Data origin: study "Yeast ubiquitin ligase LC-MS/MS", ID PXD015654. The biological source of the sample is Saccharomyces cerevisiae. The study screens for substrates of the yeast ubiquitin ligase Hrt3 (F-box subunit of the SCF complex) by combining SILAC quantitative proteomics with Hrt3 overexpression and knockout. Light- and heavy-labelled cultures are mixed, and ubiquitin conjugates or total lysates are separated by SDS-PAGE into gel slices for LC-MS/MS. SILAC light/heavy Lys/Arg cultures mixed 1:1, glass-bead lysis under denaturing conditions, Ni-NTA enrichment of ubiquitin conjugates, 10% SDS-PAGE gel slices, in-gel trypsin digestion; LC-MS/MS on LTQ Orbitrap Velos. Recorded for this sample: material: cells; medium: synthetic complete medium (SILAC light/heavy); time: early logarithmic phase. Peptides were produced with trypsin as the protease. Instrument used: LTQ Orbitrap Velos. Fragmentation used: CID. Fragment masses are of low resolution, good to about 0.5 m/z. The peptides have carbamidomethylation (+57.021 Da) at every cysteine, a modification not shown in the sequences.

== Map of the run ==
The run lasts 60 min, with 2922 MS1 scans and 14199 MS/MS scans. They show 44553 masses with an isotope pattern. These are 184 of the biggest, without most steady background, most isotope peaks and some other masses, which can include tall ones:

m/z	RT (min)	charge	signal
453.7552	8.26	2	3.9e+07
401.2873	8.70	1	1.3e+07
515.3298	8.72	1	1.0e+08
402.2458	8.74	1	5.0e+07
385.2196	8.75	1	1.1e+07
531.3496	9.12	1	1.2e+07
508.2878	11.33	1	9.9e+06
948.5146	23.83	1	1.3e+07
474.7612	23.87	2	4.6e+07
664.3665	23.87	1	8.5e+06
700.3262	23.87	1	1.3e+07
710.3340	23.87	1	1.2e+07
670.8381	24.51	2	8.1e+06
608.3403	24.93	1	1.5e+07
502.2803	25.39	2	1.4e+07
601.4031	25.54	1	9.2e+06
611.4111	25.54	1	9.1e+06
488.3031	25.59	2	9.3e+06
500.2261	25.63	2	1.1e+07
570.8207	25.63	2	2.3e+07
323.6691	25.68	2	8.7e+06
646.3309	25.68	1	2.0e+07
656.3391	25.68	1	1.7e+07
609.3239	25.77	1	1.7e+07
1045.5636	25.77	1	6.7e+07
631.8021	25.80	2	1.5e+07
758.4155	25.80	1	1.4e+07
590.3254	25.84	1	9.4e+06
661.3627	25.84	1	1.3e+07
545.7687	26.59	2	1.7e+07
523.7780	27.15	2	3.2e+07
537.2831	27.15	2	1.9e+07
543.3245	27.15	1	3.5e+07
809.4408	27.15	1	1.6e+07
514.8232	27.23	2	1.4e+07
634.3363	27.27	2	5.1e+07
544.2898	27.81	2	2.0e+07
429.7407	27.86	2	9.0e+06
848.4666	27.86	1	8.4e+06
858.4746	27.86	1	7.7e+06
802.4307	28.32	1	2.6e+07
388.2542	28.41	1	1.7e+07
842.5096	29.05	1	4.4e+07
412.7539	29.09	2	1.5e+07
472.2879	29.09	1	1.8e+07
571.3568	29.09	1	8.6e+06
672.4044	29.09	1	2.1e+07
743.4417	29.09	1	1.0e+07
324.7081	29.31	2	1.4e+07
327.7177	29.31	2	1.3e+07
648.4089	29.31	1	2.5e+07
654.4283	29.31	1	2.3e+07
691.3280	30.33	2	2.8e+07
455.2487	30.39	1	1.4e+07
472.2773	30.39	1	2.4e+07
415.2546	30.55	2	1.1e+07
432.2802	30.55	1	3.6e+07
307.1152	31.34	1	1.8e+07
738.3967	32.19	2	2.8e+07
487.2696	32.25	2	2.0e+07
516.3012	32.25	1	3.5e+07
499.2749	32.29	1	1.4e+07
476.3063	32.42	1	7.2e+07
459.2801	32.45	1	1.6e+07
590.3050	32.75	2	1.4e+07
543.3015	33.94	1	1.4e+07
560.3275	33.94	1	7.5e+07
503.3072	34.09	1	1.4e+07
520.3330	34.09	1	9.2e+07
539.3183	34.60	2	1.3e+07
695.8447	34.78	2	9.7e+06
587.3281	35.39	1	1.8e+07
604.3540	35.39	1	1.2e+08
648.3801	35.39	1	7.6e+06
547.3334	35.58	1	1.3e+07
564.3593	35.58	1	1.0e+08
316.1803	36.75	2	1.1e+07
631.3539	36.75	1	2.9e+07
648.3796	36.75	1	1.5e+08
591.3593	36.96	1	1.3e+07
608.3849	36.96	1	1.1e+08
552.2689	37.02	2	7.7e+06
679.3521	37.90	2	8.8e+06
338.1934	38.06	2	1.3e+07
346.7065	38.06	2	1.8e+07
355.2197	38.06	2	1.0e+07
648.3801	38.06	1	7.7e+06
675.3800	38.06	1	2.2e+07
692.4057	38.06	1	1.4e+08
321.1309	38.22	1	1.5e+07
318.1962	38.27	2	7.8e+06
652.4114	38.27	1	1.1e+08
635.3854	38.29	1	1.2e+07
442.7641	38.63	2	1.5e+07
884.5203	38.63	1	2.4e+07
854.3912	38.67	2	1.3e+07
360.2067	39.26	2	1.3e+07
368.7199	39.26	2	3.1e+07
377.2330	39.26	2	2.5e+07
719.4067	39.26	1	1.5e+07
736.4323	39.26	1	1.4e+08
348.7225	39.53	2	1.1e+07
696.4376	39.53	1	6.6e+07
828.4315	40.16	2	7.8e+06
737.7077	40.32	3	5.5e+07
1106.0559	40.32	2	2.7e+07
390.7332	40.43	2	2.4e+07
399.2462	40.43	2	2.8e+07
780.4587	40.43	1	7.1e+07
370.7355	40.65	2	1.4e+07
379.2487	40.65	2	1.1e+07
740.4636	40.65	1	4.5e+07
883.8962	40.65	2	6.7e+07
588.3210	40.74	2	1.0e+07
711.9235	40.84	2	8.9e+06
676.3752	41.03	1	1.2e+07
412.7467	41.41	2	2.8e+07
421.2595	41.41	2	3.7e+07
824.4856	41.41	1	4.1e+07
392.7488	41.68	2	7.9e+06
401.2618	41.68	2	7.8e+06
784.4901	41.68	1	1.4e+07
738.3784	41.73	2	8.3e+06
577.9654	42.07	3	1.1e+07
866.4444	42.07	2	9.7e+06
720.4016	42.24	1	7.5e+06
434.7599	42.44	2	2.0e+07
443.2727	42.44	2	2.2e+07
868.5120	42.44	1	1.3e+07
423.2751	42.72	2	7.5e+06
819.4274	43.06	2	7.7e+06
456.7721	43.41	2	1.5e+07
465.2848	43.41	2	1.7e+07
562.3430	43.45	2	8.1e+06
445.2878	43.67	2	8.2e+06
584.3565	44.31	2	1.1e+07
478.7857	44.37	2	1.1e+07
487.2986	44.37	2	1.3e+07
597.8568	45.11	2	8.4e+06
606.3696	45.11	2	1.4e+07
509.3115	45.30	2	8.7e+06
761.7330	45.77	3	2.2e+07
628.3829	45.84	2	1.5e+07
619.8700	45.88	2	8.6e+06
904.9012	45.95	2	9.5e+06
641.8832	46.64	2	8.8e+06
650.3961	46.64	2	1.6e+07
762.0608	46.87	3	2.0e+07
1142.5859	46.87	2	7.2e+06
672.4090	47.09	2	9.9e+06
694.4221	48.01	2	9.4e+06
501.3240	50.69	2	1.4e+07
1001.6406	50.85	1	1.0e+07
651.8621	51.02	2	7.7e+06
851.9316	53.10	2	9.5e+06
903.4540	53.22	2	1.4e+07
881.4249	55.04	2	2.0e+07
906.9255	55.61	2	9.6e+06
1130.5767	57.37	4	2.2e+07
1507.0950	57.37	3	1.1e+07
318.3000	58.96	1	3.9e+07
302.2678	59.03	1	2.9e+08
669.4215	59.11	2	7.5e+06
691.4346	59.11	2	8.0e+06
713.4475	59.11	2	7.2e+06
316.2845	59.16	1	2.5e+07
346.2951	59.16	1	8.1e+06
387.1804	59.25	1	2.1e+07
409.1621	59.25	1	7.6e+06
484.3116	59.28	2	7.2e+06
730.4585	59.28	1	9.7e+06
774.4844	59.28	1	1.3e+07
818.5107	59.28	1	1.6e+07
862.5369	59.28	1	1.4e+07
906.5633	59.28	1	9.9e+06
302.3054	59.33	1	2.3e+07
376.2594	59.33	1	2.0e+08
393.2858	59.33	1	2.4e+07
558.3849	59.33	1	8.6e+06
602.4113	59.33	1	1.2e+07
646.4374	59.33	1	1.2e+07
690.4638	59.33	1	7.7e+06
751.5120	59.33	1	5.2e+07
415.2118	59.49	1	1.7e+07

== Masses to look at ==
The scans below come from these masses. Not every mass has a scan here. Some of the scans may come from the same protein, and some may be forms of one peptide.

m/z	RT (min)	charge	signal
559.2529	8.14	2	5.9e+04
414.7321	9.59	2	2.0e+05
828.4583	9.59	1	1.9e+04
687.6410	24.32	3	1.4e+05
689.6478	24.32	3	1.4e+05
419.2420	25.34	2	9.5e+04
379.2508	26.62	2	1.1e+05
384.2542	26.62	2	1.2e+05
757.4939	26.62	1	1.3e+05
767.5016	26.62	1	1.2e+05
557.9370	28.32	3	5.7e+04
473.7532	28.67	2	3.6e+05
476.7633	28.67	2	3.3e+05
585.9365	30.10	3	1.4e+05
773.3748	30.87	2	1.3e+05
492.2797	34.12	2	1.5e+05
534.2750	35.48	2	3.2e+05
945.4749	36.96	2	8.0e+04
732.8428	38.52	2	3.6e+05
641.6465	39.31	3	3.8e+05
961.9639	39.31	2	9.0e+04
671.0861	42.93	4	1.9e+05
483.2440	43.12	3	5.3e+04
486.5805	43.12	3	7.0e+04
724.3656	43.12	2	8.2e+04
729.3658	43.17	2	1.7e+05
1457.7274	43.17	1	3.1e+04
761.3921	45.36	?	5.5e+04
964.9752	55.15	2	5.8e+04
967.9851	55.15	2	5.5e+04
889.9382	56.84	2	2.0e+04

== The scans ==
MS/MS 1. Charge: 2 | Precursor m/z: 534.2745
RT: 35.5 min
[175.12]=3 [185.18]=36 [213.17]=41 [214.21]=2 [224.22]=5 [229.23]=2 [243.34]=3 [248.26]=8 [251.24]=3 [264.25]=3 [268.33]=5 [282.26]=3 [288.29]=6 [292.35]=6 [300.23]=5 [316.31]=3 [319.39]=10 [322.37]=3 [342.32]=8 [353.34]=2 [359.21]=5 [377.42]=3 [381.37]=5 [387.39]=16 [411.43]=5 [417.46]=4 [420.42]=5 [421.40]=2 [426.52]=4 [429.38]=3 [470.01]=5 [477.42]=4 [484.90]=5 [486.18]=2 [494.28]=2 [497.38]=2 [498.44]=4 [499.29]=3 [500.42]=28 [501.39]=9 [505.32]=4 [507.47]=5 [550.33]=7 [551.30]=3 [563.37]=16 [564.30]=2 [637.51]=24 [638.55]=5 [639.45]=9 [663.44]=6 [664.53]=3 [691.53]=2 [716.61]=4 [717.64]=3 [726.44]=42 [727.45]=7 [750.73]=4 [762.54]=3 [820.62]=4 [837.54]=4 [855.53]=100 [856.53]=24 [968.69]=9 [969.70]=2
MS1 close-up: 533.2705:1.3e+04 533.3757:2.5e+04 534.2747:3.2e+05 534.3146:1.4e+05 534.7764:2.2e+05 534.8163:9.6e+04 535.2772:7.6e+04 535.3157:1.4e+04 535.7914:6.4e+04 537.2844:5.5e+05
Top candidate: VLEYWETK, 99%
Source protein: ADP-ribosylation factor GTPase-activating protein effector protein 1 (AGE1, Q04412)
Fragment assignments: 248.26 (y2), 377.42 (y3), 563.37 (y4), 282.26 (y4++), 726.44 (y5), 855.53 (y6), 968.69 (y7), 213.17 (b2), 342.32 (b3), 505.32 (b4), 691.53 (b5), 820.62 (b6), 837.54 (y6-H2O), 185.18 (a2), 663.44 (a5), 564.30 (y4 M+1), 727.45 (y5 M+1), 856.53 (y6 M+1), 969.70 (y7 M+1)

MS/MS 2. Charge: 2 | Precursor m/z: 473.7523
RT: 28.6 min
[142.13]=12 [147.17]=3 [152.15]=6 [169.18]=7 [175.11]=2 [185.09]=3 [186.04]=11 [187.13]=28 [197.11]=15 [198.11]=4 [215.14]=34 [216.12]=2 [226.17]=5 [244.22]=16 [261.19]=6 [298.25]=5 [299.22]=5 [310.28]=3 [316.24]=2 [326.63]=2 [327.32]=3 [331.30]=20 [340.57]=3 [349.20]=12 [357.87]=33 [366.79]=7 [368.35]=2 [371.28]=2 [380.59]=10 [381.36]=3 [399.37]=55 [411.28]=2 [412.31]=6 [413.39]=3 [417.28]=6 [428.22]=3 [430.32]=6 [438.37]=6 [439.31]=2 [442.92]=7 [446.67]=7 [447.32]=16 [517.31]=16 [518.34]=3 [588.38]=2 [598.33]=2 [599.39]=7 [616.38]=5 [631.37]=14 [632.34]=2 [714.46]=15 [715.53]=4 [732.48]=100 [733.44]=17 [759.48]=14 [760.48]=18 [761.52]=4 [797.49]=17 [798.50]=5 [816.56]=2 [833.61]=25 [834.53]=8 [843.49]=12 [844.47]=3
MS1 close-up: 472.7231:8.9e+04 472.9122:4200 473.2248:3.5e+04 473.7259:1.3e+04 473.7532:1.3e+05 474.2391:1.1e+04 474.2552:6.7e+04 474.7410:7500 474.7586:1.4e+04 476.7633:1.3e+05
Top candidate: ITTNWSPK, 99%
Source protein: ADP-ribosylation factor GTPase-activating protein effector protein 1 (AGE1, Q04412)
Fragment assignments: 147.17 (y1), 244.22 (y2), 331.30 (y3), 517.31 (y4), 631.37 (y5), 732.48 (y6), 833.61 (y7), 417.28 (y7++), 215.14 (b2), 316.24 (b3), 430.32 (b4), 616.38 (b5), 226.17 (y2-H2O), 714.46 (y6-H2O), 357.87 (y6-H2O++), 197.11 (b2-H2O), 298.25 (b3-H2O), 412.31 (b4-H2O), 598.33 (b5-H2O), 599.39 (b5-NH3), 187.13 (a2), 588.38 (a5), 518.34 (y4 M+1), 632.34 (y5 M+1), 715.53 (y6-H2O M+1), 733.44 (y6 M+1), 834.53 (y7 M+1)

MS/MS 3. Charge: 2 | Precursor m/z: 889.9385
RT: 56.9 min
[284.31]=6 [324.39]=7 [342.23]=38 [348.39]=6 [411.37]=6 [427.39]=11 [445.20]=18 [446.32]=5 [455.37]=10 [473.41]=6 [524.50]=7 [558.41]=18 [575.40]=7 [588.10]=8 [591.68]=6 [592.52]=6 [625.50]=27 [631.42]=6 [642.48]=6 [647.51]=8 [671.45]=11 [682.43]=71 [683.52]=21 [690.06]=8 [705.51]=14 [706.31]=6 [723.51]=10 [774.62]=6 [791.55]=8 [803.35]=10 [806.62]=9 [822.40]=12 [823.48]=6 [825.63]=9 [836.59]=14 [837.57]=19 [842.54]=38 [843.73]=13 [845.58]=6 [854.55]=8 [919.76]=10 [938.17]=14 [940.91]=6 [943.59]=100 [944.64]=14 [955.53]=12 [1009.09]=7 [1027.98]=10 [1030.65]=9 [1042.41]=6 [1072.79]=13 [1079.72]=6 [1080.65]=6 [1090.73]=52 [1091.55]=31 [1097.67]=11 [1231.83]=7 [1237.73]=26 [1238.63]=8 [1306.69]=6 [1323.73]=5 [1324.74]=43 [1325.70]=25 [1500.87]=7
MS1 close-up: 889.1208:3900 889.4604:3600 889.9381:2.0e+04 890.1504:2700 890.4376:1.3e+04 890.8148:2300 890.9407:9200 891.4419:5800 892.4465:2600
Top candidate: LDLISFFTCGPDEVR[Label:13C(6)15N(4)], 99%
Source protein: Obg-like ATPase 1 (OLA1, P38219)
Fragment assignments: 284.31 (y2), 625.50 (y5), 682.43 (y6), 842.54 (y7), 943.59 (y8), 1090.73 (y9), 1237.73 (y10), 1324.74 (y11), 342.23 (b3), 455.37 (b4), 836.59 (b7), 1097.67 (b9), 1306.69 (y11-H2O), 324.39 (b3-H2O), 524.50 (b5-H2O), 671.45 (b6-H2O), 1079.72 (b9-H2O), 427.39 (a4), 683.52 (y6 M+1), 843.73 (y7 M+1), 944.64 (y8 M+1), 1091.55 (y9 M+1), 1238.63 (y10 M+1), 1325.70 (y11 M+1)

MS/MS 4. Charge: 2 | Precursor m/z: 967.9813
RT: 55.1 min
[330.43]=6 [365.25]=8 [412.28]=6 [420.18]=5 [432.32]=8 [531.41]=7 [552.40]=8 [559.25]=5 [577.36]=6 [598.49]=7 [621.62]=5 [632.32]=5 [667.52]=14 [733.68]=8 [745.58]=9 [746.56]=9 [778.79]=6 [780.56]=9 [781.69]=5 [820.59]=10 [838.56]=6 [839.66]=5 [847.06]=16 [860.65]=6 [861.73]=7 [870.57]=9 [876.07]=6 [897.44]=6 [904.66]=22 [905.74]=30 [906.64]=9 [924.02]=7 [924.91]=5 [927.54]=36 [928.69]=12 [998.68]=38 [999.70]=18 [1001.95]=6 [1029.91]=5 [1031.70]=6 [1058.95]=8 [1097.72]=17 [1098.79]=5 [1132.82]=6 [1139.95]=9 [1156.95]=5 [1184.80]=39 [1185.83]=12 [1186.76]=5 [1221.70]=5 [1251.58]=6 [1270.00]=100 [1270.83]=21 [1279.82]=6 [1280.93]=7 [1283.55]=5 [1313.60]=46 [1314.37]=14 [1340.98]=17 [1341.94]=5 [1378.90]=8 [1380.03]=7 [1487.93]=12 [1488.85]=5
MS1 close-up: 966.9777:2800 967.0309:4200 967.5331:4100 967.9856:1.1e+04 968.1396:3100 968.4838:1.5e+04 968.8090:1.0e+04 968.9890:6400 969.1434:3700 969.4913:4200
Top candidate: SMASAFGVSVAFLDNDLGK[Label:13C(6)], 99%
Source protein: 26S proteasome regulatory subunit RPN7 (RPN7, Q06103)
Fragment assignments: 552.40 (y5), 667.52 (y6), 780.56 (y7), 927.54 (y8), 998.68 (y9), 1097.72 (y10), 1184.80 (y11), 1340.98 (y13), 1487.93 (y14), 838.56 (b9), 577.36 (b6-H2O), 820.59 (b9-H2O), 781.69 (y7 M+1), 928.69 (y8 M+1), 999.70 (y9 M+1), 1098.79 (y10 M+1), 1185.83 (y11 M+1), 1341.94 (y13 M+1), 1488.85 (y14 M+1)

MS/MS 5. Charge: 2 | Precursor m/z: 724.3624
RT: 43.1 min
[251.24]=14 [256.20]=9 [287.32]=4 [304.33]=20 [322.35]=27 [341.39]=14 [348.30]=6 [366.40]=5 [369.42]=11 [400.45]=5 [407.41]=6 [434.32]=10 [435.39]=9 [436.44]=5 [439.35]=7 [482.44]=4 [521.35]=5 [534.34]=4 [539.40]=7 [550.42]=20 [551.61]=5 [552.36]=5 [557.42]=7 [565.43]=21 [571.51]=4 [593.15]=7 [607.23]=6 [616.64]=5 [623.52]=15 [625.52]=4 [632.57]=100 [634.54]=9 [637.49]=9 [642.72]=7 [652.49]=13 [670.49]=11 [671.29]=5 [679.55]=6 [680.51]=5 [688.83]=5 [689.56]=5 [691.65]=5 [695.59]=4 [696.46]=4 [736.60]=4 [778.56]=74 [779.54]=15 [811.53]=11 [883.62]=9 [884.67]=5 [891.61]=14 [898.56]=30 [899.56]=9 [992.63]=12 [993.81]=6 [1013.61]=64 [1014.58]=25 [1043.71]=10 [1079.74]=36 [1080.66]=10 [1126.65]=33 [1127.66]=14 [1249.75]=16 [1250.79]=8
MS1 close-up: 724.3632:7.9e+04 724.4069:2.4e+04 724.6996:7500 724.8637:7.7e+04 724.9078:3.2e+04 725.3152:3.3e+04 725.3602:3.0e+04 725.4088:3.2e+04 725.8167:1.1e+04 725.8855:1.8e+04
Top candidate: AIHLDSVFMMQR, 99%
Source protein: ADP-ribosylation factor GTPase-activating protein effector protein 1 (AGE1, Q04412)
Fragment assignments: 434.32 (y3), 565.43 (y4), 811.53 (y6), 898.56 (y7), 1013.61 (y8), 1126.65 (y9), 632.57 (y10++), 322.35 (b3), 435.39 (b4), 550.42 (b5), 637.49 (b6), 736.60 (b7), 883.62 (b8), 623.52 (y10-H2O++), 304.33 (b3-H2O), 407.41 (a4), 551.61 (b5 M+1), 884.67 (b8 M+1), 899.56 (y7 M+1)

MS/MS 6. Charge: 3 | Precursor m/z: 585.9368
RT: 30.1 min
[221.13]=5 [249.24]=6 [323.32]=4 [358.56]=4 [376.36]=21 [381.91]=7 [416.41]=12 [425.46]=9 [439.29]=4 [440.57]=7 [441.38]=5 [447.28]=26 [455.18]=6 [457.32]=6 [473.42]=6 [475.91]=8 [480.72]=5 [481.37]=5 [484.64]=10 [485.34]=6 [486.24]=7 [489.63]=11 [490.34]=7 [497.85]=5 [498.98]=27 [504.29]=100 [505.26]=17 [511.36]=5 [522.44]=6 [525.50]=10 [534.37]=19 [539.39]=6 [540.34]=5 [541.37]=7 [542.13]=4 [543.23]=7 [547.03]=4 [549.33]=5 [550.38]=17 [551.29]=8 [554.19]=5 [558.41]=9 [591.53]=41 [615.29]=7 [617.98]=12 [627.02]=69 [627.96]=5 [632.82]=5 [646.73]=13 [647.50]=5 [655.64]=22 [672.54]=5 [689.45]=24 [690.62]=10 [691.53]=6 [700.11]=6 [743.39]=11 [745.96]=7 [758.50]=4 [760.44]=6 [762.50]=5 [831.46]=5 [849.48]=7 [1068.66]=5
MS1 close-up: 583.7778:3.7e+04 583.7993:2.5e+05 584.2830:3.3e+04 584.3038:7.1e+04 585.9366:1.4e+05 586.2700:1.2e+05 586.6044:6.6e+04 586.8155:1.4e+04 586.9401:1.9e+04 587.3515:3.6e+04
Top candidate: [Gln->pyro-Glu]-QHTQHFSFANAGASNR, 99%
Source protein: ADP-ribosylation factor GTPase-activating protein effector protein 1 (AGE1, Q04412)
Fragment assignments: 376.36 (y3), 447.28 (y4), 504.29 (y5), 689.45 (y7), 760.44 (y8), 249.24 (b2), 615.29 (b5), 762.50 (b6), 849.48 (b7), 425.46 (b7++), 498.98 (b8++), 534.37 (b9++), 591.53 (b10++), 627.02 (b11++), 655.64 (b12++), 558.41 (y6-NH3), 743.39 (y8-NH3), 831.46 (b7-H2O), 525.50 (b9-H2O++), 617.98 (b11-H2O++), 221.13 (a2), 646.73 (b12-H2O++ or b12-NH3++), 505.26 (y5 M+1), 690.62 (y7 M+1)

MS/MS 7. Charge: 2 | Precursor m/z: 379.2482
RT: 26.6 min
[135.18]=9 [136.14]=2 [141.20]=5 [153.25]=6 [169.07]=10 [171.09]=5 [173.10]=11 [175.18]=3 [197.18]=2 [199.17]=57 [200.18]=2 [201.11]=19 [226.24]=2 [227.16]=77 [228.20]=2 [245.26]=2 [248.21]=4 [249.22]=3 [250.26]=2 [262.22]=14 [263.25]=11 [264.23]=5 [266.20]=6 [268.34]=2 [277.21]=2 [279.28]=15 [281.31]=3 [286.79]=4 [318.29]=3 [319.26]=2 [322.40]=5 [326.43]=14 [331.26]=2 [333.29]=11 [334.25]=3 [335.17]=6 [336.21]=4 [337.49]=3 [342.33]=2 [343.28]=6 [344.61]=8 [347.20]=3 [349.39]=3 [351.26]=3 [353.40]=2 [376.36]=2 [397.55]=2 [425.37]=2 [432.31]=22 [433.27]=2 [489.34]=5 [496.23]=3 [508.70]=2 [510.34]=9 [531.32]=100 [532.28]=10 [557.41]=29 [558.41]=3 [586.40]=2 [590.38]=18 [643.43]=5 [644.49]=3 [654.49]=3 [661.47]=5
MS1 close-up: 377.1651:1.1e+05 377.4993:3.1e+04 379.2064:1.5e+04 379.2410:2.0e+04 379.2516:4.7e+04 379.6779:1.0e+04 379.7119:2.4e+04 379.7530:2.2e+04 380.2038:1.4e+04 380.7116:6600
Top candidate: IIVVASR, 90%
Source protein: Uncharacterized protein YNL134C (YNL134C, P53912) (or a close relative)
Fragment assignments: 175.18 (y1), 262.22 (y2), 333.29 (y3), 432.31 (y4), 531.32 (y5), 227.16 (b2), 326.43 (b3), 425.37 (b4), 245.26 (y2-NH3), 199.17 (a2), 433.27 (y4 M+1), 532.28 (y5 M+1)

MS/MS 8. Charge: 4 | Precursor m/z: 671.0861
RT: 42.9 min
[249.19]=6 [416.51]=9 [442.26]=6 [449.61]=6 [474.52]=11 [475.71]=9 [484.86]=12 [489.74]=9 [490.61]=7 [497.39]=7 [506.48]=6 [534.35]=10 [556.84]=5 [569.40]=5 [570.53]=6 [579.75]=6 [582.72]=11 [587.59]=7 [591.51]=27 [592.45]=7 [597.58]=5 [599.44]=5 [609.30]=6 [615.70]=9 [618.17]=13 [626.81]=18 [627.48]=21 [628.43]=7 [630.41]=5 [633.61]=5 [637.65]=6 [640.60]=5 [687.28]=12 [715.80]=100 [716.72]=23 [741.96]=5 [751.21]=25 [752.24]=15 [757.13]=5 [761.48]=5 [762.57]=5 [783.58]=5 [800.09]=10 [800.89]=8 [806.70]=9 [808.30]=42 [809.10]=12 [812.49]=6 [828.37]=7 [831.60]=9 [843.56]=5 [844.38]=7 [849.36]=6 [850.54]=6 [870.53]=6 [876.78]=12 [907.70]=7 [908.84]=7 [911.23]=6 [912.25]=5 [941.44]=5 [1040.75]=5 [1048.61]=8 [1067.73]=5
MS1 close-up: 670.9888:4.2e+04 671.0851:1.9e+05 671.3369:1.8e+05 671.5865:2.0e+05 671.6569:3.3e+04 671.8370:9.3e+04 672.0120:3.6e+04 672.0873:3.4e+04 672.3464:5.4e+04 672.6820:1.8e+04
Compared with scan 6, this peptide measures about 925.53 Da heavier. Shared peaks include scan 6's b2, b7, b9++, b10++ and b11++.
Top candidate: [Gln->pyro-Glu]-QHTQHFSFANAGASNRDELLSIVR, 99%
Source protein: ADP-ribosylation factor GTPase-activating protein effector protein 1 (AGE1, Q04412)
Fragment assignments: 474.52 (y4), 687.28 (y12++), 715.80 (y13++), 751.21 (y14++), 808.30 (y15++), 843.56 (y16++), 249.19 (b2), 849.36 (b7), 534.35 (b9++), 591.51 (b10++), 626.81 (b11++), 569.40 (y5-H2O)

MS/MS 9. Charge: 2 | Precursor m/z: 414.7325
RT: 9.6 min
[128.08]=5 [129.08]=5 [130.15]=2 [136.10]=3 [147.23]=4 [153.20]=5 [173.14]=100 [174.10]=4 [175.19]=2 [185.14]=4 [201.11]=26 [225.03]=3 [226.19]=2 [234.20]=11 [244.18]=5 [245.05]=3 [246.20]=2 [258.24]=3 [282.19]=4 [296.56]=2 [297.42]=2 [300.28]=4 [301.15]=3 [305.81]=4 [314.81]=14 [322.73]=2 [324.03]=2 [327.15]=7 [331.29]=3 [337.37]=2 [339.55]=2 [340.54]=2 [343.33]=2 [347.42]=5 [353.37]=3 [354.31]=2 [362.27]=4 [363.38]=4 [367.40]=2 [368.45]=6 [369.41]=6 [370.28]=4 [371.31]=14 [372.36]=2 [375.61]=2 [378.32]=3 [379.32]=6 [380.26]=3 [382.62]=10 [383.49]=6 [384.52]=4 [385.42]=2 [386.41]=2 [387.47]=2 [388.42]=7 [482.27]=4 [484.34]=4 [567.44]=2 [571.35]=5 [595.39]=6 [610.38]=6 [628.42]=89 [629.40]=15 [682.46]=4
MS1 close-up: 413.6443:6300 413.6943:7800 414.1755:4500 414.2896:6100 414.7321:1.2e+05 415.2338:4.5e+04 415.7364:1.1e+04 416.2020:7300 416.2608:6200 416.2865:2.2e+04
Top candidate: SLGSHISK, 99%
Source protein: ADP-ribosylation factor GTPase-activating protein effector protein 1 (AGE1, Q04412)
Fragment assignments: 147.23 (y1), 234.20 (y2), 347.42 (y3), 484.34 (y4), 571.35 (y5), 628.42 (y6), 314.81 (y6++), 371.31 (y7++), 201.11 (b2), 258.24 (b3), 482.27 (b5), 595.39 (b6), 682.46 (b7), 610.38 (y6-H2O), 327.15 (b4-H2O), 173.14 (a2), 629.40 (y6 M+1)

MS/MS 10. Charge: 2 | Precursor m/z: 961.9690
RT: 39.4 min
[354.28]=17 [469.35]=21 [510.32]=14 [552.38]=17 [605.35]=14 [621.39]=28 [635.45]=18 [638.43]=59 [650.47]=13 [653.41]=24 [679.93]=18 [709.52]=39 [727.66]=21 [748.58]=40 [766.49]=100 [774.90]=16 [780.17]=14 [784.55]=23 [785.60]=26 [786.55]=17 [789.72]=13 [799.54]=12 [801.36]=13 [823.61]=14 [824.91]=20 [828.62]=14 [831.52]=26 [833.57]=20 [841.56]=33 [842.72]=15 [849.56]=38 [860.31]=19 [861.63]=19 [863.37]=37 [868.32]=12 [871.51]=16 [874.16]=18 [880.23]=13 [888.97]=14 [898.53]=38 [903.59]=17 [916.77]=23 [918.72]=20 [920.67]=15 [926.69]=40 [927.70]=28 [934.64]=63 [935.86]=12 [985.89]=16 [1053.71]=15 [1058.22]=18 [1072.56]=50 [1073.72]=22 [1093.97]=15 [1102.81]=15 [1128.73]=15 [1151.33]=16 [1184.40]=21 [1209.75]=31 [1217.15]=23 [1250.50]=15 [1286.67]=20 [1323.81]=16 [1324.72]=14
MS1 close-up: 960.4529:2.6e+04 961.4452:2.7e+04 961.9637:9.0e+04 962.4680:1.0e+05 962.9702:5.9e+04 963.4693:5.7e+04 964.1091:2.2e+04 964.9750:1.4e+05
Top candidate: EQNDLNHSSIFQYSLK, 99%
Source protein: ADP-ribosylation factor GTPase-activating protein effector protein 1 (AGE1, Q04412)
Fragment assignments: 510.32 (y4), 638.43 (y5), 785.60 (y6), 898.53 (y7), 1072.56 (y9), 1209.75 (y10), 605.35 (y10++), 1323.81 (y11), 621.39 (y5-NH3), 354.28 (b3-H2O), 469.35 (b4-H2O), 833.57 (b7-H2O or y14++), 786.55 (y6 M+1), 1073.72 (y9 M+1), 1324.72 (y11 M+1)

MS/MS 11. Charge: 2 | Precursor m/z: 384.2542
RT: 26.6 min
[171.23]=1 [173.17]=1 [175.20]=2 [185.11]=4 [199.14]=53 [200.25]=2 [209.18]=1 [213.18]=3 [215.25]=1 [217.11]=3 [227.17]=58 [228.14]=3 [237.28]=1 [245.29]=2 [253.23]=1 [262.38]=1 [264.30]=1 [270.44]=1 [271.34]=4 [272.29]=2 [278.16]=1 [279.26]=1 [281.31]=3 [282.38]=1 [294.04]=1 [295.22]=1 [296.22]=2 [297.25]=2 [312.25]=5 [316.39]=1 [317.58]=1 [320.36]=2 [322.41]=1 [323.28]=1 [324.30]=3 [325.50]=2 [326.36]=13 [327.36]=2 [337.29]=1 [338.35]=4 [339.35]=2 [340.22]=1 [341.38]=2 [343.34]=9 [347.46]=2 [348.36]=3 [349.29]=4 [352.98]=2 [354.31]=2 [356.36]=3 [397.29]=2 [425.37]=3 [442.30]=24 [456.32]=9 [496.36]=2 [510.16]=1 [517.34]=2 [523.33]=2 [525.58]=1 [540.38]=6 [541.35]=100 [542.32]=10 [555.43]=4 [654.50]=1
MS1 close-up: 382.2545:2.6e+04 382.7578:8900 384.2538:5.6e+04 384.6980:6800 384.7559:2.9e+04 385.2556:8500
Compared with scan 7, this peptide measures about 10.01 Da heavier. Recurring here: scan 7's b2, b3 and b4. Moved by the same mass: scan 7's y1 to 185.11, y3 to 343.34, y4 to 442.30, y5 to 541.35.
Top candidate: IIVVASR[Label:13C(6)15N(4)], 99%
Source protein: Uncharacterized protein YNL134C (YNL134C, P53912) (or a close relative)
Fragment assignments: 185.11 (y1), 343.34 (y3), 442.30 (y4), 541.35 (y5), 271.34 (y5++), 227.17 (b2), 326.36 (b3), 425.37 (b4), 523.33 (y5-H2O), 199.14 (a2), 555.43 (a6), 542.32 (y5 M+1)

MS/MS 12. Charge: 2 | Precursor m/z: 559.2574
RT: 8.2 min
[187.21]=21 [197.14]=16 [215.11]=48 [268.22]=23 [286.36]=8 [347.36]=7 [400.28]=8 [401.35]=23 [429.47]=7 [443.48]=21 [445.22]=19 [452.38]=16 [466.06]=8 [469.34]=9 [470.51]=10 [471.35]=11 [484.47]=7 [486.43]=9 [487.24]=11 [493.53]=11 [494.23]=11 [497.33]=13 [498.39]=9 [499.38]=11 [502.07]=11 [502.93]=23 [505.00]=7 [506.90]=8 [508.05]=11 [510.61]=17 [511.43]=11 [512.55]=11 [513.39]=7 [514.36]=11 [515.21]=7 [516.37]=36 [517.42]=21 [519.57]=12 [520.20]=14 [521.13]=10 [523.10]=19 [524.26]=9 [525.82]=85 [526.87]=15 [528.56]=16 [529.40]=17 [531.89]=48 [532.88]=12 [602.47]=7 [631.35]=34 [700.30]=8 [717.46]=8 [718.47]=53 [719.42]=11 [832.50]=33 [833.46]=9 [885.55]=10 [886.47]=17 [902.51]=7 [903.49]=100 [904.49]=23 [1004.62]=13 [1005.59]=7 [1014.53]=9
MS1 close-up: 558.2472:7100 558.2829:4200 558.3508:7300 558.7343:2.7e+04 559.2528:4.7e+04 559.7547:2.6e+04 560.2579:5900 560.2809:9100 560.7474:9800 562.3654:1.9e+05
Top candidate: ITANSDDSER[Label:13C(6)15N(4)], 90%
Source protein: ADP-ribosylation factor GTPase-activating protein effector protein 1 (AGE1, Q04412)
Fragment assignments: 401.35 (y3), 516.37 (y4), 631.35 (y5), 718.47 (y6), 832.50 (y7), 903.49 (y8), 452.38 (y8++), 1004.62 (y9), 502.93 (y9++), 215.11 (b2), 286.36 (b3), 400.28 (b4), 487.24 (b5), 602.47 (b6), 717.46 (b7), 886.47 (y8-NH3), 268.22 (b3-H2O), 469.34 (b5-H2O), 187.21 (a2), 719.42 (y6 M+1), 833.46 (y7 M+1), 904.49 (y8 M+1), 1005.59 (y9 M+1)

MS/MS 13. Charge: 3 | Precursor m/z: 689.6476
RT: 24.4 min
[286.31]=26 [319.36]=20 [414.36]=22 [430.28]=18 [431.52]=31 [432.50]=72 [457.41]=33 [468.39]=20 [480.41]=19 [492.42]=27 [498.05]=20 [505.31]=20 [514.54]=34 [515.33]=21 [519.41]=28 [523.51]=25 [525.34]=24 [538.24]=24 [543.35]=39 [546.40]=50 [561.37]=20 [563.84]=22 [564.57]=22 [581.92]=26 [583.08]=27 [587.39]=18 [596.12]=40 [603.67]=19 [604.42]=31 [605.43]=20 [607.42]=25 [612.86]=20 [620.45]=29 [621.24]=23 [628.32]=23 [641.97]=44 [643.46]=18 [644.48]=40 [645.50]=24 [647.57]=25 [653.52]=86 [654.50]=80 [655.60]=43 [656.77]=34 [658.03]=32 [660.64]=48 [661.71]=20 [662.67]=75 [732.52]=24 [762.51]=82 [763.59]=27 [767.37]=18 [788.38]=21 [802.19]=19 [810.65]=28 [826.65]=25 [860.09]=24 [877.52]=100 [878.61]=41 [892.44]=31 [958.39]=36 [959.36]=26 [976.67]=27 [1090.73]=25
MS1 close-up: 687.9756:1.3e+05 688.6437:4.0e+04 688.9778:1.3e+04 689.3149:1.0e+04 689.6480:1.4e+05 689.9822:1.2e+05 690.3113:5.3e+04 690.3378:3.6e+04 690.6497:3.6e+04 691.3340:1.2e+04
Top candidate: SGPHLNM[Oxidation]HSNVDSASSYNK[Label:13C(6)], 98%
Source protein: ADP-ribosylation factor GTPase-activating protein effector protein 1 (AGE1, Q04412)
Fragment assignments: 430.28 (y3), 604.42 (y5), 762.51 (y7), 877.52 (y8), 976.67 (y9), 1090.73 (y10), 658.03 (y12++), 788.38 (y14++), 563.84 (y15+++), 641.97 (y17+++), 492.42 (b5), 596.12 (b11++), 653.52 (b12++), 732.52 (b14++), 958.39 (b18++), 810.65 (b16-H2O++), 763.59 (y7 M+1), 878.61 (y8 M+1)

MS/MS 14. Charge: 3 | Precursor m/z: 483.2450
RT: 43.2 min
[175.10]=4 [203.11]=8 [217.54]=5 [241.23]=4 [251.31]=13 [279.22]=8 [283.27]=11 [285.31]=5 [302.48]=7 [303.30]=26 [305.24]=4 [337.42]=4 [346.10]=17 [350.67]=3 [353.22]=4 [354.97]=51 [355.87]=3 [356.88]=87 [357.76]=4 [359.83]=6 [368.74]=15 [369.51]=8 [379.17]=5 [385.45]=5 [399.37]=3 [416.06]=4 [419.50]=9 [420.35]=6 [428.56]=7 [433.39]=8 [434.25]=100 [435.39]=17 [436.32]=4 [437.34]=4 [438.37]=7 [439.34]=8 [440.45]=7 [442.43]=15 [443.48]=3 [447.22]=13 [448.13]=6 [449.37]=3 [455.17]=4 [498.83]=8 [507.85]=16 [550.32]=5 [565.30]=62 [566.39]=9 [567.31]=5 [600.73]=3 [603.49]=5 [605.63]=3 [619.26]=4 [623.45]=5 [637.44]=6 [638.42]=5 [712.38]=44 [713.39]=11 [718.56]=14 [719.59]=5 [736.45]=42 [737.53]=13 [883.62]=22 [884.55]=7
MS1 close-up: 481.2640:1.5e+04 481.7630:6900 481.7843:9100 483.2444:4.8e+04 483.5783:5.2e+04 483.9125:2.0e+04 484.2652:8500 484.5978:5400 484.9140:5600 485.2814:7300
The same neutral mass as scan 5, at another charge and at about the same time. The peaks in common include scan 5's b5, b7, b8, y3 and y4.
Top candidate: AIHLDSVFMMQR, 99%
Source protein: ADP-ribosylation factor GTPase-activating protein effector protein 1 (AGE1, Q04412)
Fragment assignments: 175.10 (y1), 303.30 (y2), 434.25 (y3), 565.30 (y4), 283.27 (y4++), 712.38 (y5), 356.88 (y5++), 550.32 (b5), 736.45 (b7), 368.74 (b7++), 883.62 (b8), 442.43 (b8++), 433.39 (b8-H2O++), 566.39 (y4 M+1), 713.39 (y5 M+1), 737.53 (b7 M+1), 884.55 (b8 M+1)

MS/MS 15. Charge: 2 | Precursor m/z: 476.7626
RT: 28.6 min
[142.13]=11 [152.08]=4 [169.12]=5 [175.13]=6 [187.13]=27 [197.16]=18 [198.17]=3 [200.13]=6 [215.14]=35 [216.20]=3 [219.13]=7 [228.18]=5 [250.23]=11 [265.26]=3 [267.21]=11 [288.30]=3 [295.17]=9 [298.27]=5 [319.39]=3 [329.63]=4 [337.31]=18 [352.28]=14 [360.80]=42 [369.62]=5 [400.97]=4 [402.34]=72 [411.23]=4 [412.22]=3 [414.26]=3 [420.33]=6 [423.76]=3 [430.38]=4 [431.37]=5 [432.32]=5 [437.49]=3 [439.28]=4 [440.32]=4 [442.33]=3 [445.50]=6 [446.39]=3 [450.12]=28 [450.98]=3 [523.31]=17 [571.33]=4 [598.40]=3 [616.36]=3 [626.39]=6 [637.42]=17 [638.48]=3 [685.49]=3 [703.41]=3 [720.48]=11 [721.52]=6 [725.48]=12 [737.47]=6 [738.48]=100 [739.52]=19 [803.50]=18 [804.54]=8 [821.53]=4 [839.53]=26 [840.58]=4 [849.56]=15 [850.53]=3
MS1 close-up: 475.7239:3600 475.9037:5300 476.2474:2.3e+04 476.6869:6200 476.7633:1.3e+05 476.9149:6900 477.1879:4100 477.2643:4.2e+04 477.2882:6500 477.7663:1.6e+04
Against scan 2, this peptide measures about 6.02 Da heavier. The peaks in common include that scan's b2, b4 and b5. Moved by the same mass: that scan's y2 to 250.23, y3 to 337.31, y4 to 523.31, y5 to 637.42, y6 to 738.48.
Top candidate: ITTNWSPK[Label:13C(6)], 99%
Source protein: ADP-ribosylation factor GTPase-activating protein effector protein 1 (AGE1, Q04412)
Fragment assignments: 250.23 (y2), 337.31 (y3), 523.31 (y4), 637.42 (y5), 738.48 (y6), 839.53 (y7), 420.33 (y7++), 215.14 (b2), 430.38 (b4), 616.36 (b5), 703.41 (b6), 720.48 (y6-H2O), 360.80 (y6-H2O++), 821.53 (y7-H2O), 197.16 (b2-H2O), 298.27 (b3-H2O), 598.40 (b5-H2O), 685.49 (b6-H2O), 187.13 (a2), 288.30 (a3), 402.34 (a4), 638.48 (y5 M+1), 739.52 (y6 M+1), 840.58 (y7 M+1)

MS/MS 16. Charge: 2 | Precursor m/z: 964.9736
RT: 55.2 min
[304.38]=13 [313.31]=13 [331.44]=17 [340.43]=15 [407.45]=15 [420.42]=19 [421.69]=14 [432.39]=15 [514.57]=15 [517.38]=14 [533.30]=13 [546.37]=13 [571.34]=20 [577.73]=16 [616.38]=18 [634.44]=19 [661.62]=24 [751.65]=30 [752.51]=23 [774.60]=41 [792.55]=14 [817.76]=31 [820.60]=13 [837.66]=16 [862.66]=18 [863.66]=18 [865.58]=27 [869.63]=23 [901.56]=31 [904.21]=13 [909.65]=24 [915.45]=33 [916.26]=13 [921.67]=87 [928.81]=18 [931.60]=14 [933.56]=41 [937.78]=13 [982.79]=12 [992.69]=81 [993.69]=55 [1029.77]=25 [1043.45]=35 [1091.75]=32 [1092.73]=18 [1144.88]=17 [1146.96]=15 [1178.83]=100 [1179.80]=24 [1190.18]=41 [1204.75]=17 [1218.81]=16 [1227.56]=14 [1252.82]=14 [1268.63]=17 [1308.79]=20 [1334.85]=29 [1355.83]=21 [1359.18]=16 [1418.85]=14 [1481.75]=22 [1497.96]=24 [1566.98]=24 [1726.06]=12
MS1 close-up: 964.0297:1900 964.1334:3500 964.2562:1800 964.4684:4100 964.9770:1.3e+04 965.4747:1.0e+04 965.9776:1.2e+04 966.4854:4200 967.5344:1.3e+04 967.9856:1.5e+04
Compared with scan 4, the neutral mass is about 6.02 Da lighter. Shifted by that mass: that scan's y6 to 661.62, y7 to 774.60, y8 to 921.67, y9 to 992.69, y10 to 1091.75.
Top candidate: SMASAFGVSVAFLDNDLGK, 99%
Source protein: 26S proteasome regulatory subunit RPN7 (RPN7, Q06103)
Fragment assignments: 432.39 (y4), 661.62 (y6), 774.60 (y7), 921.67 (y8), 992.69 (y9), 1091.75 (y10), 1178.83 (y11), 1334.85 (y13), 751.65 (b8), 937.78 (b10), 1497.96 (b15), 1726.06 (b17), 634.44 (b7-H2O), 420.42 (a5), 909.65 (a10), 1355.83 (a14), 546.37 (y5 or y10++), 820.60 (b9-H2O or y16++), 993.69 (y9 M+1), 1092.73 (y10 M+1), 1179.80 (y11 M+1)

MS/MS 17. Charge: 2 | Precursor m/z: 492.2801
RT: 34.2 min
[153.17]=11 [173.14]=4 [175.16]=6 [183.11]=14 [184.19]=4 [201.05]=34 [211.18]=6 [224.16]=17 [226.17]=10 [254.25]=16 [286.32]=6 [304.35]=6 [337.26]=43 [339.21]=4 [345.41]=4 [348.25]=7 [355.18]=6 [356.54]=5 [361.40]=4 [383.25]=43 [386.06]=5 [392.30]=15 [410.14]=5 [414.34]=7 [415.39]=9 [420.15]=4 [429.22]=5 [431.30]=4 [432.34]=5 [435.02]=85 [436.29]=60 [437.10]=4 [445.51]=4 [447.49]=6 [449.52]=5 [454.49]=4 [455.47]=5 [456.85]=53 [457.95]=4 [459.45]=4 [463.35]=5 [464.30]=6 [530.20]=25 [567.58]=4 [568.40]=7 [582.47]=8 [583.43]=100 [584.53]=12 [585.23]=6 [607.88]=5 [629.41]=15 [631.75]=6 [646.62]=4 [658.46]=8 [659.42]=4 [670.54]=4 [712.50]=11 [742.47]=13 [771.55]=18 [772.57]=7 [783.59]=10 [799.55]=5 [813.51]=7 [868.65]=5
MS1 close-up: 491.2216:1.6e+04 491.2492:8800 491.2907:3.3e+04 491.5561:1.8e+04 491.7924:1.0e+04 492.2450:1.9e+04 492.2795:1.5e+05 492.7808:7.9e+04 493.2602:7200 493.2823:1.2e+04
Top candidate: EAAEFVLAK[Label:13C(6)], 99%
Source protein: 26S proteasome regulatory subunit RPN7 (RPN7, Q06103)
Fragment assignments: 153.17 (y1), 224.16 (y2), 337.26 (y3), 436.29 (y4), 583.43 (y5), 712.50 (y6), 783.59 (y7), 392.30 (y7++), 201.05 (b2), 183.11 (b2-H2O), 254.25 (b3-H2O), 530.20 (b5-H2O), 629.41 (b6-H2O), 742.47 (b7-H2O), 813.51 (b8-H2O), 173.14 (a2), 383.25 (b4-H2O or y7-H2O++), 437.10 (y4 M+1), 584.53 (y5 M+1)

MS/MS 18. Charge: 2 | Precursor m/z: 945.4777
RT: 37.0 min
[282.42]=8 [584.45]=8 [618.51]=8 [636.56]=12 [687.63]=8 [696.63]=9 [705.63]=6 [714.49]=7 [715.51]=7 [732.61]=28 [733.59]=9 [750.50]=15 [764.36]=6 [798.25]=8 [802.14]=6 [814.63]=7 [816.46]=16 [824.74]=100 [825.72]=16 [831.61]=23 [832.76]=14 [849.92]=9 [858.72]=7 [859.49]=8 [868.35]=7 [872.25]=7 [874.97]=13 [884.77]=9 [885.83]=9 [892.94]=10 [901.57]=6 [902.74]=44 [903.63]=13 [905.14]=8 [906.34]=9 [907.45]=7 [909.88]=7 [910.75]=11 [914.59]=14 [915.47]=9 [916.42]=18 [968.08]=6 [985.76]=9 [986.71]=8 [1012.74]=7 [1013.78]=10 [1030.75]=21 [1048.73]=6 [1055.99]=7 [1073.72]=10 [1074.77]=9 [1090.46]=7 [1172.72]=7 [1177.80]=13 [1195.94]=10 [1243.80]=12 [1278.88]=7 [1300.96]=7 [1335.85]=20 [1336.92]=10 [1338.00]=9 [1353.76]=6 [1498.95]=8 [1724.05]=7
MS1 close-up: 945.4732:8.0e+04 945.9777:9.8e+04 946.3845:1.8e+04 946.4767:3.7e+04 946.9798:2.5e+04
Top candidate: LEMYGTFQAVNTSR[Label:13C(6)15N(4)]PR[Label:13C(6)15N(4)], 99%
Source protein: ADP-ribosylation factor GTPase-activating protein effector protein 1 (AGE1, Q04412)
Fragment assignments: 282.42 (y2), 636.56 (y5), 750.50 (y6), 1048.73 (y9), 1195.94 (y10), 1353.76 (y12), 824.74 (y14++), 618.51 (y5-H2O), 732.61 (y6-H2O), 831.61 (y7-H2O), 902.74 (y8-H2O), 1030.75 (y9-H2O), 1177.80 (y10-H2O), 1278.88 (y11-H2O), 1335.85 (y12-H2O), 1498.95 (y13-H2O), 814.63 (a7), 733.59 (y6-H2O M+1), 832.76 (y7-H2O M+1), 903.63 (y8-H2O M+1), 1336.92 (y12-H2O M+1)

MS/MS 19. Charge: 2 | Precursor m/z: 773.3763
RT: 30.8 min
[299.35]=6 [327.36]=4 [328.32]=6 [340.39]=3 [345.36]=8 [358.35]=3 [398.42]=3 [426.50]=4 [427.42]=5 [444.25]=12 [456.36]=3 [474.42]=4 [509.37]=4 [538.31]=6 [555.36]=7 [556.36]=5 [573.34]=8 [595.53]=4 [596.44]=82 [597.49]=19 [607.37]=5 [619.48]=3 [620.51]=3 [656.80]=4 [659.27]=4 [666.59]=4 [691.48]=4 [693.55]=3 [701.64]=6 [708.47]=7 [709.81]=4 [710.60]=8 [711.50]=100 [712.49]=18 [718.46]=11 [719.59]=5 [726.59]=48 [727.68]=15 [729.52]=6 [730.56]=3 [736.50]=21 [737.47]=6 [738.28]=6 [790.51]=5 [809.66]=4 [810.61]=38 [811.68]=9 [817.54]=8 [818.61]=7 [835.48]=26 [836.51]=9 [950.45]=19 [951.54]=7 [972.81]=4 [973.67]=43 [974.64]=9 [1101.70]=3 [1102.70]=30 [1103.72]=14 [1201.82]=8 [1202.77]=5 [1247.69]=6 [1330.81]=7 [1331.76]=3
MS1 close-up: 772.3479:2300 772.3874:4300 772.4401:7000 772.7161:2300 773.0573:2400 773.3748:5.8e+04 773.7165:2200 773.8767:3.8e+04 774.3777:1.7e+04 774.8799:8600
Top candidate: SQEVEYVDPTVNR[Label:13C(6)15N(4)], 99%
Source protein: 26S proteasome regulatory subunit RPN7 (RPN7, Q06103)
Fragment assignments: 299.35 (y2), 398.42 (y3), 596.44 (y5), 711.50 (y6), 810.61 (y7), 973.67 (y8), 1102.70 (y9), 1201.82 (y10), 1330.81 (y11), 345.36 (b3), 444.25 (b4), 573.34 (b5), 736.50 (b6), 835.48 (b7), 950.45 (b8), 1247.69 (b11), 693.55 (y6-H2O), 327.36 (b3-H2O), 328.32 (b3-NH3), 427.42 (b4-NH3), 555.36 (b5-H2O), 718.46 (b6-H2O), 817.54 (b7-H2O), 708.47 (a6), 597.49 (y5 M+1), 712.49 (y6 M+1), 719.59 (b6-H2O M+1), 737.47 (b6 M+1), 811.68 (y7 M+1), 836.51 (b7 M+1), 951.54 (b8 M+1), 974.64 (y8 M+1), 1103.72 (y9 M+1), 1202.77 (y10 M+1), 1331.76 (y11 M+1)

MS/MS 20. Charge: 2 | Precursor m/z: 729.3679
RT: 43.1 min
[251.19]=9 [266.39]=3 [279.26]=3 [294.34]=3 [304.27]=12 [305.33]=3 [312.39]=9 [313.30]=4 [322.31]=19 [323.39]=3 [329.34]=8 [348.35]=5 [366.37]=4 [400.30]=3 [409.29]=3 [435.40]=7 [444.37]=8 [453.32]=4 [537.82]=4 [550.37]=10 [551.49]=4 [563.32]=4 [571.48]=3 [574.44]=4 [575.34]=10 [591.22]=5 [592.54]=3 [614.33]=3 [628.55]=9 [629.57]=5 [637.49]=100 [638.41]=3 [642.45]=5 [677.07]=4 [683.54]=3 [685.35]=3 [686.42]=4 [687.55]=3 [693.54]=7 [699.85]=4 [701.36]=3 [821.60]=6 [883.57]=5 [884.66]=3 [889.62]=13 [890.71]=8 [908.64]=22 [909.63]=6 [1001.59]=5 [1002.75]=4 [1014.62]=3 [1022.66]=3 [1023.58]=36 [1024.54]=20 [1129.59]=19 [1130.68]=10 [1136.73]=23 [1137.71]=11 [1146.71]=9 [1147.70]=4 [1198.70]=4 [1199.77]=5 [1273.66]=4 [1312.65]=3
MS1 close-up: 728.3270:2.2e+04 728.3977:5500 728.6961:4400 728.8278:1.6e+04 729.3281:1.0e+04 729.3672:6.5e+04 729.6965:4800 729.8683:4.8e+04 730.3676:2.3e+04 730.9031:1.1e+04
Against scan 14, the neutral mass is about 10.01 Da heavier. Shared peaks include scan 14's b5 and b8. Moved by the same mass: scan 14's y2 to 313.30, y3 to 444.37, y4 to 575.34.
Top candidate: AIHLDSVFMMQR[Label:13C(6)15N(4)], 99%
Source protein: ADP-ribosylation factor GTPase-activating protein effector protein 1 (AGE1, Q04412)
Fragment assignments: 313.30 (y2), 444.37 (y3), 575.34 (y4), 821.60 (y6), 908.64 (y7), 1023.58 (y8), 1136.73 (y9), 322.31 (b3), 435.40 (b4), 550.37 (b5), 637.49 (b6), 883.57 (b8), 1014.62 (b9), 304.27 (b3-H2O), 294.34 (a3), 628.55 (y10-H2O++ or b11-H2O++), 551.49 (b5 M+1), 638.41 (b6 M+1), 884.66 (b8 M+1), 909.63 (y7 M+1), 1024.54 (y8 M+1), 1137.71 (y9 M+1)

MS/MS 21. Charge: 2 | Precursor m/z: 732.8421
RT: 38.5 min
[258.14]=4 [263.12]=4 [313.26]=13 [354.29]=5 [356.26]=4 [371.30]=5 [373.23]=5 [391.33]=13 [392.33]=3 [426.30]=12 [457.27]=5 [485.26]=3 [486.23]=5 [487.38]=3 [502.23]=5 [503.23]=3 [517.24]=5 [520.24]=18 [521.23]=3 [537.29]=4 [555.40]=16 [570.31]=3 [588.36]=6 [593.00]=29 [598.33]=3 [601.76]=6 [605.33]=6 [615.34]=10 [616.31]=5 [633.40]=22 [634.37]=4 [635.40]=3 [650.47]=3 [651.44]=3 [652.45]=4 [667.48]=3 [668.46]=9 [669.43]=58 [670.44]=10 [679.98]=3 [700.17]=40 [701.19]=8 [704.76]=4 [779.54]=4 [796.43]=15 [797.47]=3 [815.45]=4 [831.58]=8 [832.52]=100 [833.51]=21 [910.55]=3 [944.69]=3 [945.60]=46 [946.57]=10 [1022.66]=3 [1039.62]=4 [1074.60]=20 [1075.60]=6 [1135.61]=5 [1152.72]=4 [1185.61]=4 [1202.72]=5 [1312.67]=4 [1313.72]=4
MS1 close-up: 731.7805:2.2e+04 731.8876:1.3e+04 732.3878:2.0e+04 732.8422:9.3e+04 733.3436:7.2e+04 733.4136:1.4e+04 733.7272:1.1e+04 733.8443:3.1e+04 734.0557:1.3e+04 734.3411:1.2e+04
Top candidate: FDQELYNELCK[Label:13C(6)], 99%
Source protein: 26S proteasome regulatory subunit RPN7 (RPN7, Q06103)
Fragment assignments: 313.26 (y2), 426.30 (y3), 555.40 (y4), 669.43 (y5), 832.52 (y6), 945.60 (y7), 1074.60 (y8), 1202.72 (y9), 263.12 (b2), 391.33 (b3), 520.24 (b4), 633.40 (b5), 796.43 (b6), 910.55 (b7), 1039.62 (b8), 1152.72 (b9), 1312.67 (b10), 537.29 (y4-H2O), 652.45 (y5-NH3), 815.45 (y6-NH3), 1185.61 (y9-NH3), 593.00 (y9-H2O++), 373.23 (b3-H2O), 502.23 (b4-H2O), 615.34 (b5-H2O), 1135.61 (b9-NH3), 392.33 (b3 M+1), 521.23 (b4 M+1), 634.37 (b5 M+1), 670.44 (y5 M+1), 797.47 (b6 M+1), 833.51 (y6 M+1), 946.57 (y7 M+1), 1075.60 (y8 M+1)

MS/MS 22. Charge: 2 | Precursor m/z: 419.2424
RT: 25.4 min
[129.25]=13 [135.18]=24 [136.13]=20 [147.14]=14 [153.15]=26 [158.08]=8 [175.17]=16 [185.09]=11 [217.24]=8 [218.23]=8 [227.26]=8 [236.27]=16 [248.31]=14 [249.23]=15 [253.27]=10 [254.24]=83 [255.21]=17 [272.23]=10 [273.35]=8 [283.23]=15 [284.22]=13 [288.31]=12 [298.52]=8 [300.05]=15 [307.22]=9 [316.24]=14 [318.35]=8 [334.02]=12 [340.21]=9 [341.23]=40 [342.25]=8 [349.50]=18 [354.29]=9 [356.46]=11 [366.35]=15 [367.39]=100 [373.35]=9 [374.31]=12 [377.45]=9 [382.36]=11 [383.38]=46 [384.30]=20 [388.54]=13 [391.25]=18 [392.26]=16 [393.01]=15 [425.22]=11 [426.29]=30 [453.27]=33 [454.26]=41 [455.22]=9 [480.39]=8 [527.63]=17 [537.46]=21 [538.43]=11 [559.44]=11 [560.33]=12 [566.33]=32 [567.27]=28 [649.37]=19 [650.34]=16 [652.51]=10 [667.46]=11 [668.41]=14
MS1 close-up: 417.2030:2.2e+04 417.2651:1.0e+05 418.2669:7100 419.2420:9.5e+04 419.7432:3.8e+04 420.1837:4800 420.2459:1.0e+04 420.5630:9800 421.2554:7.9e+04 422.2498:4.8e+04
Top candidate: QGDGLLTK[Label:13C(6)], 99%
Source protein: 26S proteasome regulatory subunit RPN7 (RPN7, Q06103)
Fragment assignments: 153.15 (y1), 254.24 (y2), 367.39 (y3), 480.39 (y4), 537.46 (y5), 652.51 (y6), 135.18 (y1-H2O), 283.23 (b3-H2O), 340.21 (b4-H2O), 453.27 (b5-H2O), 454.26 (b5-NH3), 566.33 (b6-H2O), 667.46 (b7-H2O), 668.41 (b7-NH3), 158.08 (a2), 455.22 (b5-NH3 M+1)

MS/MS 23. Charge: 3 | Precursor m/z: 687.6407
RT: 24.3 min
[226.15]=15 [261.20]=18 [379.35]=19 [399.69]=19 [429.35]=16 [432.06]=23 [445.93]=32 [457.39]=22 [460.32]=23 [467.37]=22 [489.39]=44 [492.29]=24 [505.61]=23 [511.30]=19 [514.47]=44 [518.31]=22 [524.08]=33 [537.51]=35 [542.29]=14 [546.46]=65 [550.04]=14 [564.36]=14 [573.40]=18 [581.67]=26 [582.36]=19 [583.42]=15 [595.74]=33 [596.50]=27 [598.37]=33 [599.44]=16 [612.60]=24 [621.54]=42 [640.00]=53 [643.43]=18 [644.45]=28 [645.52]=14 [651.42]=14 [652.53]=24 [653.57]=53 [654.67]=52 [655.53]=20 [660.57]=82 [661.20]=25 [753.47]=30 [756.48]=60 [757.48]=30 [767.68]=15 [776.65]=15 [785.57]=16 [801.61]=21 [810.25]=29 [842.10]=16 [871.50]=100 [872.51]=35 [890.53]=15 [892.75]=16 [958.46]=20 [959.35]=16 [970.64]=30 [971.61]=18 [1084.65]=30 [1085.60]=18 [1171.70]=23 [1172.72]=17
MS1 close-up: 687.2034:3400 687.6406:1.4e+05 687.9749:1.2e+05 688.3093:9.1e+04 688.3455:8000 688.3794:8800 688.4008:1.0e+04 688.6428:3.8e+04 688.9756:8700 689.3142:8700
Compared with scan 13, the neutral mass is about 6.02 Da lighter. Shared peaks include that scan's b5, b11++ and b12++. Moved by the same mass: that scan's y5 to 598.37, y7 to 756.48, y8 to 871.50, y9 to 970.64, y10 to 1084.65.
Top candidate: SGPHLNM[Oxidation]HSNVDSASSYNK, 99%
Source protein: ADP-ribosylation factor GTPase-activating protein effector protein 1 (AGE1, Q04412)
Fragment assignments: 261.20 (y2), 511.30 (y4), 598.37 (y5), 756.48 (y7), 871.50 (y8), 970.64 (y9), 1084.65 (y10), 1171.70 (y11), 785.57 (y14++), 524.08 (y14+++), 842.10 (y15++), 640.00 (y17+++), 379.35 (b4), 492.29 (b5), 753.47 (b7), 890.53 (b8), 445.93 (b8++), 489.39 (b9++), 546.46 (b10++), 595.74 (b11++), 653.57 (b12++), 651.42 (y6-H2O), 537.51 (b10-H2O++), 644.45 (b12-H2O++), 599.44 (y5 M+1), 757.48 (y7 M+1), 872.51 (y8 M+1), 971.61 (y9 M+1), 1085.60 (y10 M+1), 1172.72 (y11 M+1)

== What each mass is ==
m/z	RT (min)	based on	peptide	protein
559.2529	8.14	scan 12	ITANSDDSER[Label:13C(6)15N(4)]	AGE1
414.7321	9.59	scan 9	SLGSHISK	AGE1
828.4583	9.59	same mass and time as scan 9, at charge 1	SLGSHISK	AGE1
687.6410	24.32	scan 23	SGPHLNM[Oxidation]HSNVDSASSYNK	AGE1
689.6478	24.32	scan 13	SGPHLNM[Oxidation]HSNVDSASSYNK[Label:13C(6)]	AGE1
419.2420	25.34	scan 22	QGDGLLTK[Label:13C(6)]	RPN7
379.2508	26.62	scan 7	IIVVASR	YNL134C (or a close relative)
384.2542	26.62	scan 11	IIVVASR[Label:13C(6)15N(4)]	YNL134C (or a close relative)
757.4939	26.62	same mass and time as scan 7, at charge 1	IIVVASR	YNL134C (or a close relative)
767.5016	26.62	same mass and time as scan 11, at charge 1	IIVVASR[Label:13C(6)15N(4)]	YNL134C (or a close relative)
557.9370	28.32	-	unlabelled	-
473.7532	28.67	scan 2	ITTNWSPK	AGE1
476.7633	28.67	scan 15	ITTNWSPK[Label:13C(6)]	AGE1
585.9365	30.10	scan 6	[Gln->pyro-Glu]-QHTQHFSFANAGASNR	AGE1
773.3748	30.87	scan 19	SQEVEYVDPTVNR[Label:13C(6)15N(4)]	RPN7
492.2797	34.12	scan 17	EAAEFVLAK[Label:13C(6)]	RPN7
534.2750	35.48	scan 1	VLEYWETK	AGE1
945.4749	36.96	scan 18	LEMYGTFQAVNTSR[Label:13C(6)15N(4)]PR[Label:13C(6)15N(4)]	AGE1
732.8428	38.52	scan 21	FDQELYNELCK[Label:13C(6)]	RPN7
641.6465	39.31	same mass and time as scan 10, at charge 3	EQNDLNHSSIFQYSLK	AGE1
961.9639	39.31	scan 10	EQNDLNHSSIFQYSLK	AGE1
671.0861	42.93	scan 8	[Gln->pyro-Glu]-QHTQHFSFANAGASNRDELLSIVR	AGE1
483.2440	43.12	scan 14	AIHLDSVFMMQR	AGE1
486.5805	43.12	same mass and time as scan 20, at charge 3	AIHLDSVFMMQR[Label:13C(6)15N(4)]	AGE1
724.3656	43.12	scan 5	AIHLDSVFMMQR	AGE1
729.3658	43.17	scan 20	AIHLDSVFMMQR[Label:13C(6)15N(4)]	AGE1
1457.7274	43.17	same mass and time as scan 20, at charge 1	AIHLDSVFMMQR[Label:13C(6)15N(4)]	AGE1
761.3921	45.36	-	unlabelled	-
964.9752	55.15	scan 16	SMASAFGVSVAFLDNDLGK	RPN7
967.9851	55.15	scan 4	SMASAFGVSVAFLDNDLGK[Label:13C(6)]	RPN7
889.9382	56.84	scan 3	LDLISFFTCGPDEVR[Label:13C(6)15N(4)]	OLA1

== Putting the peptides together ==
- Scans 1, 2, 5, 6, 8, 9, 10, 12, 13, 14, 15, 18, 20 and 23: 10 peptides of ADP-ribosylation factor GTPase-activating protein effector protein 1 (AGE1, Q04412). These scans cover residues 154-177, 216-223, 266-275, 306-317, 335-350 and 380-430 of its 482 residues.
- Scans 4, 16, 17, 19, 21 and 22: 5 peptides of 26S proteasome regulatory subunit RPN7 (RPN7, Q06103). These scans cover residues 8-20, 45-53, 94-104, 352-370 and 406-413 of its 429 residues.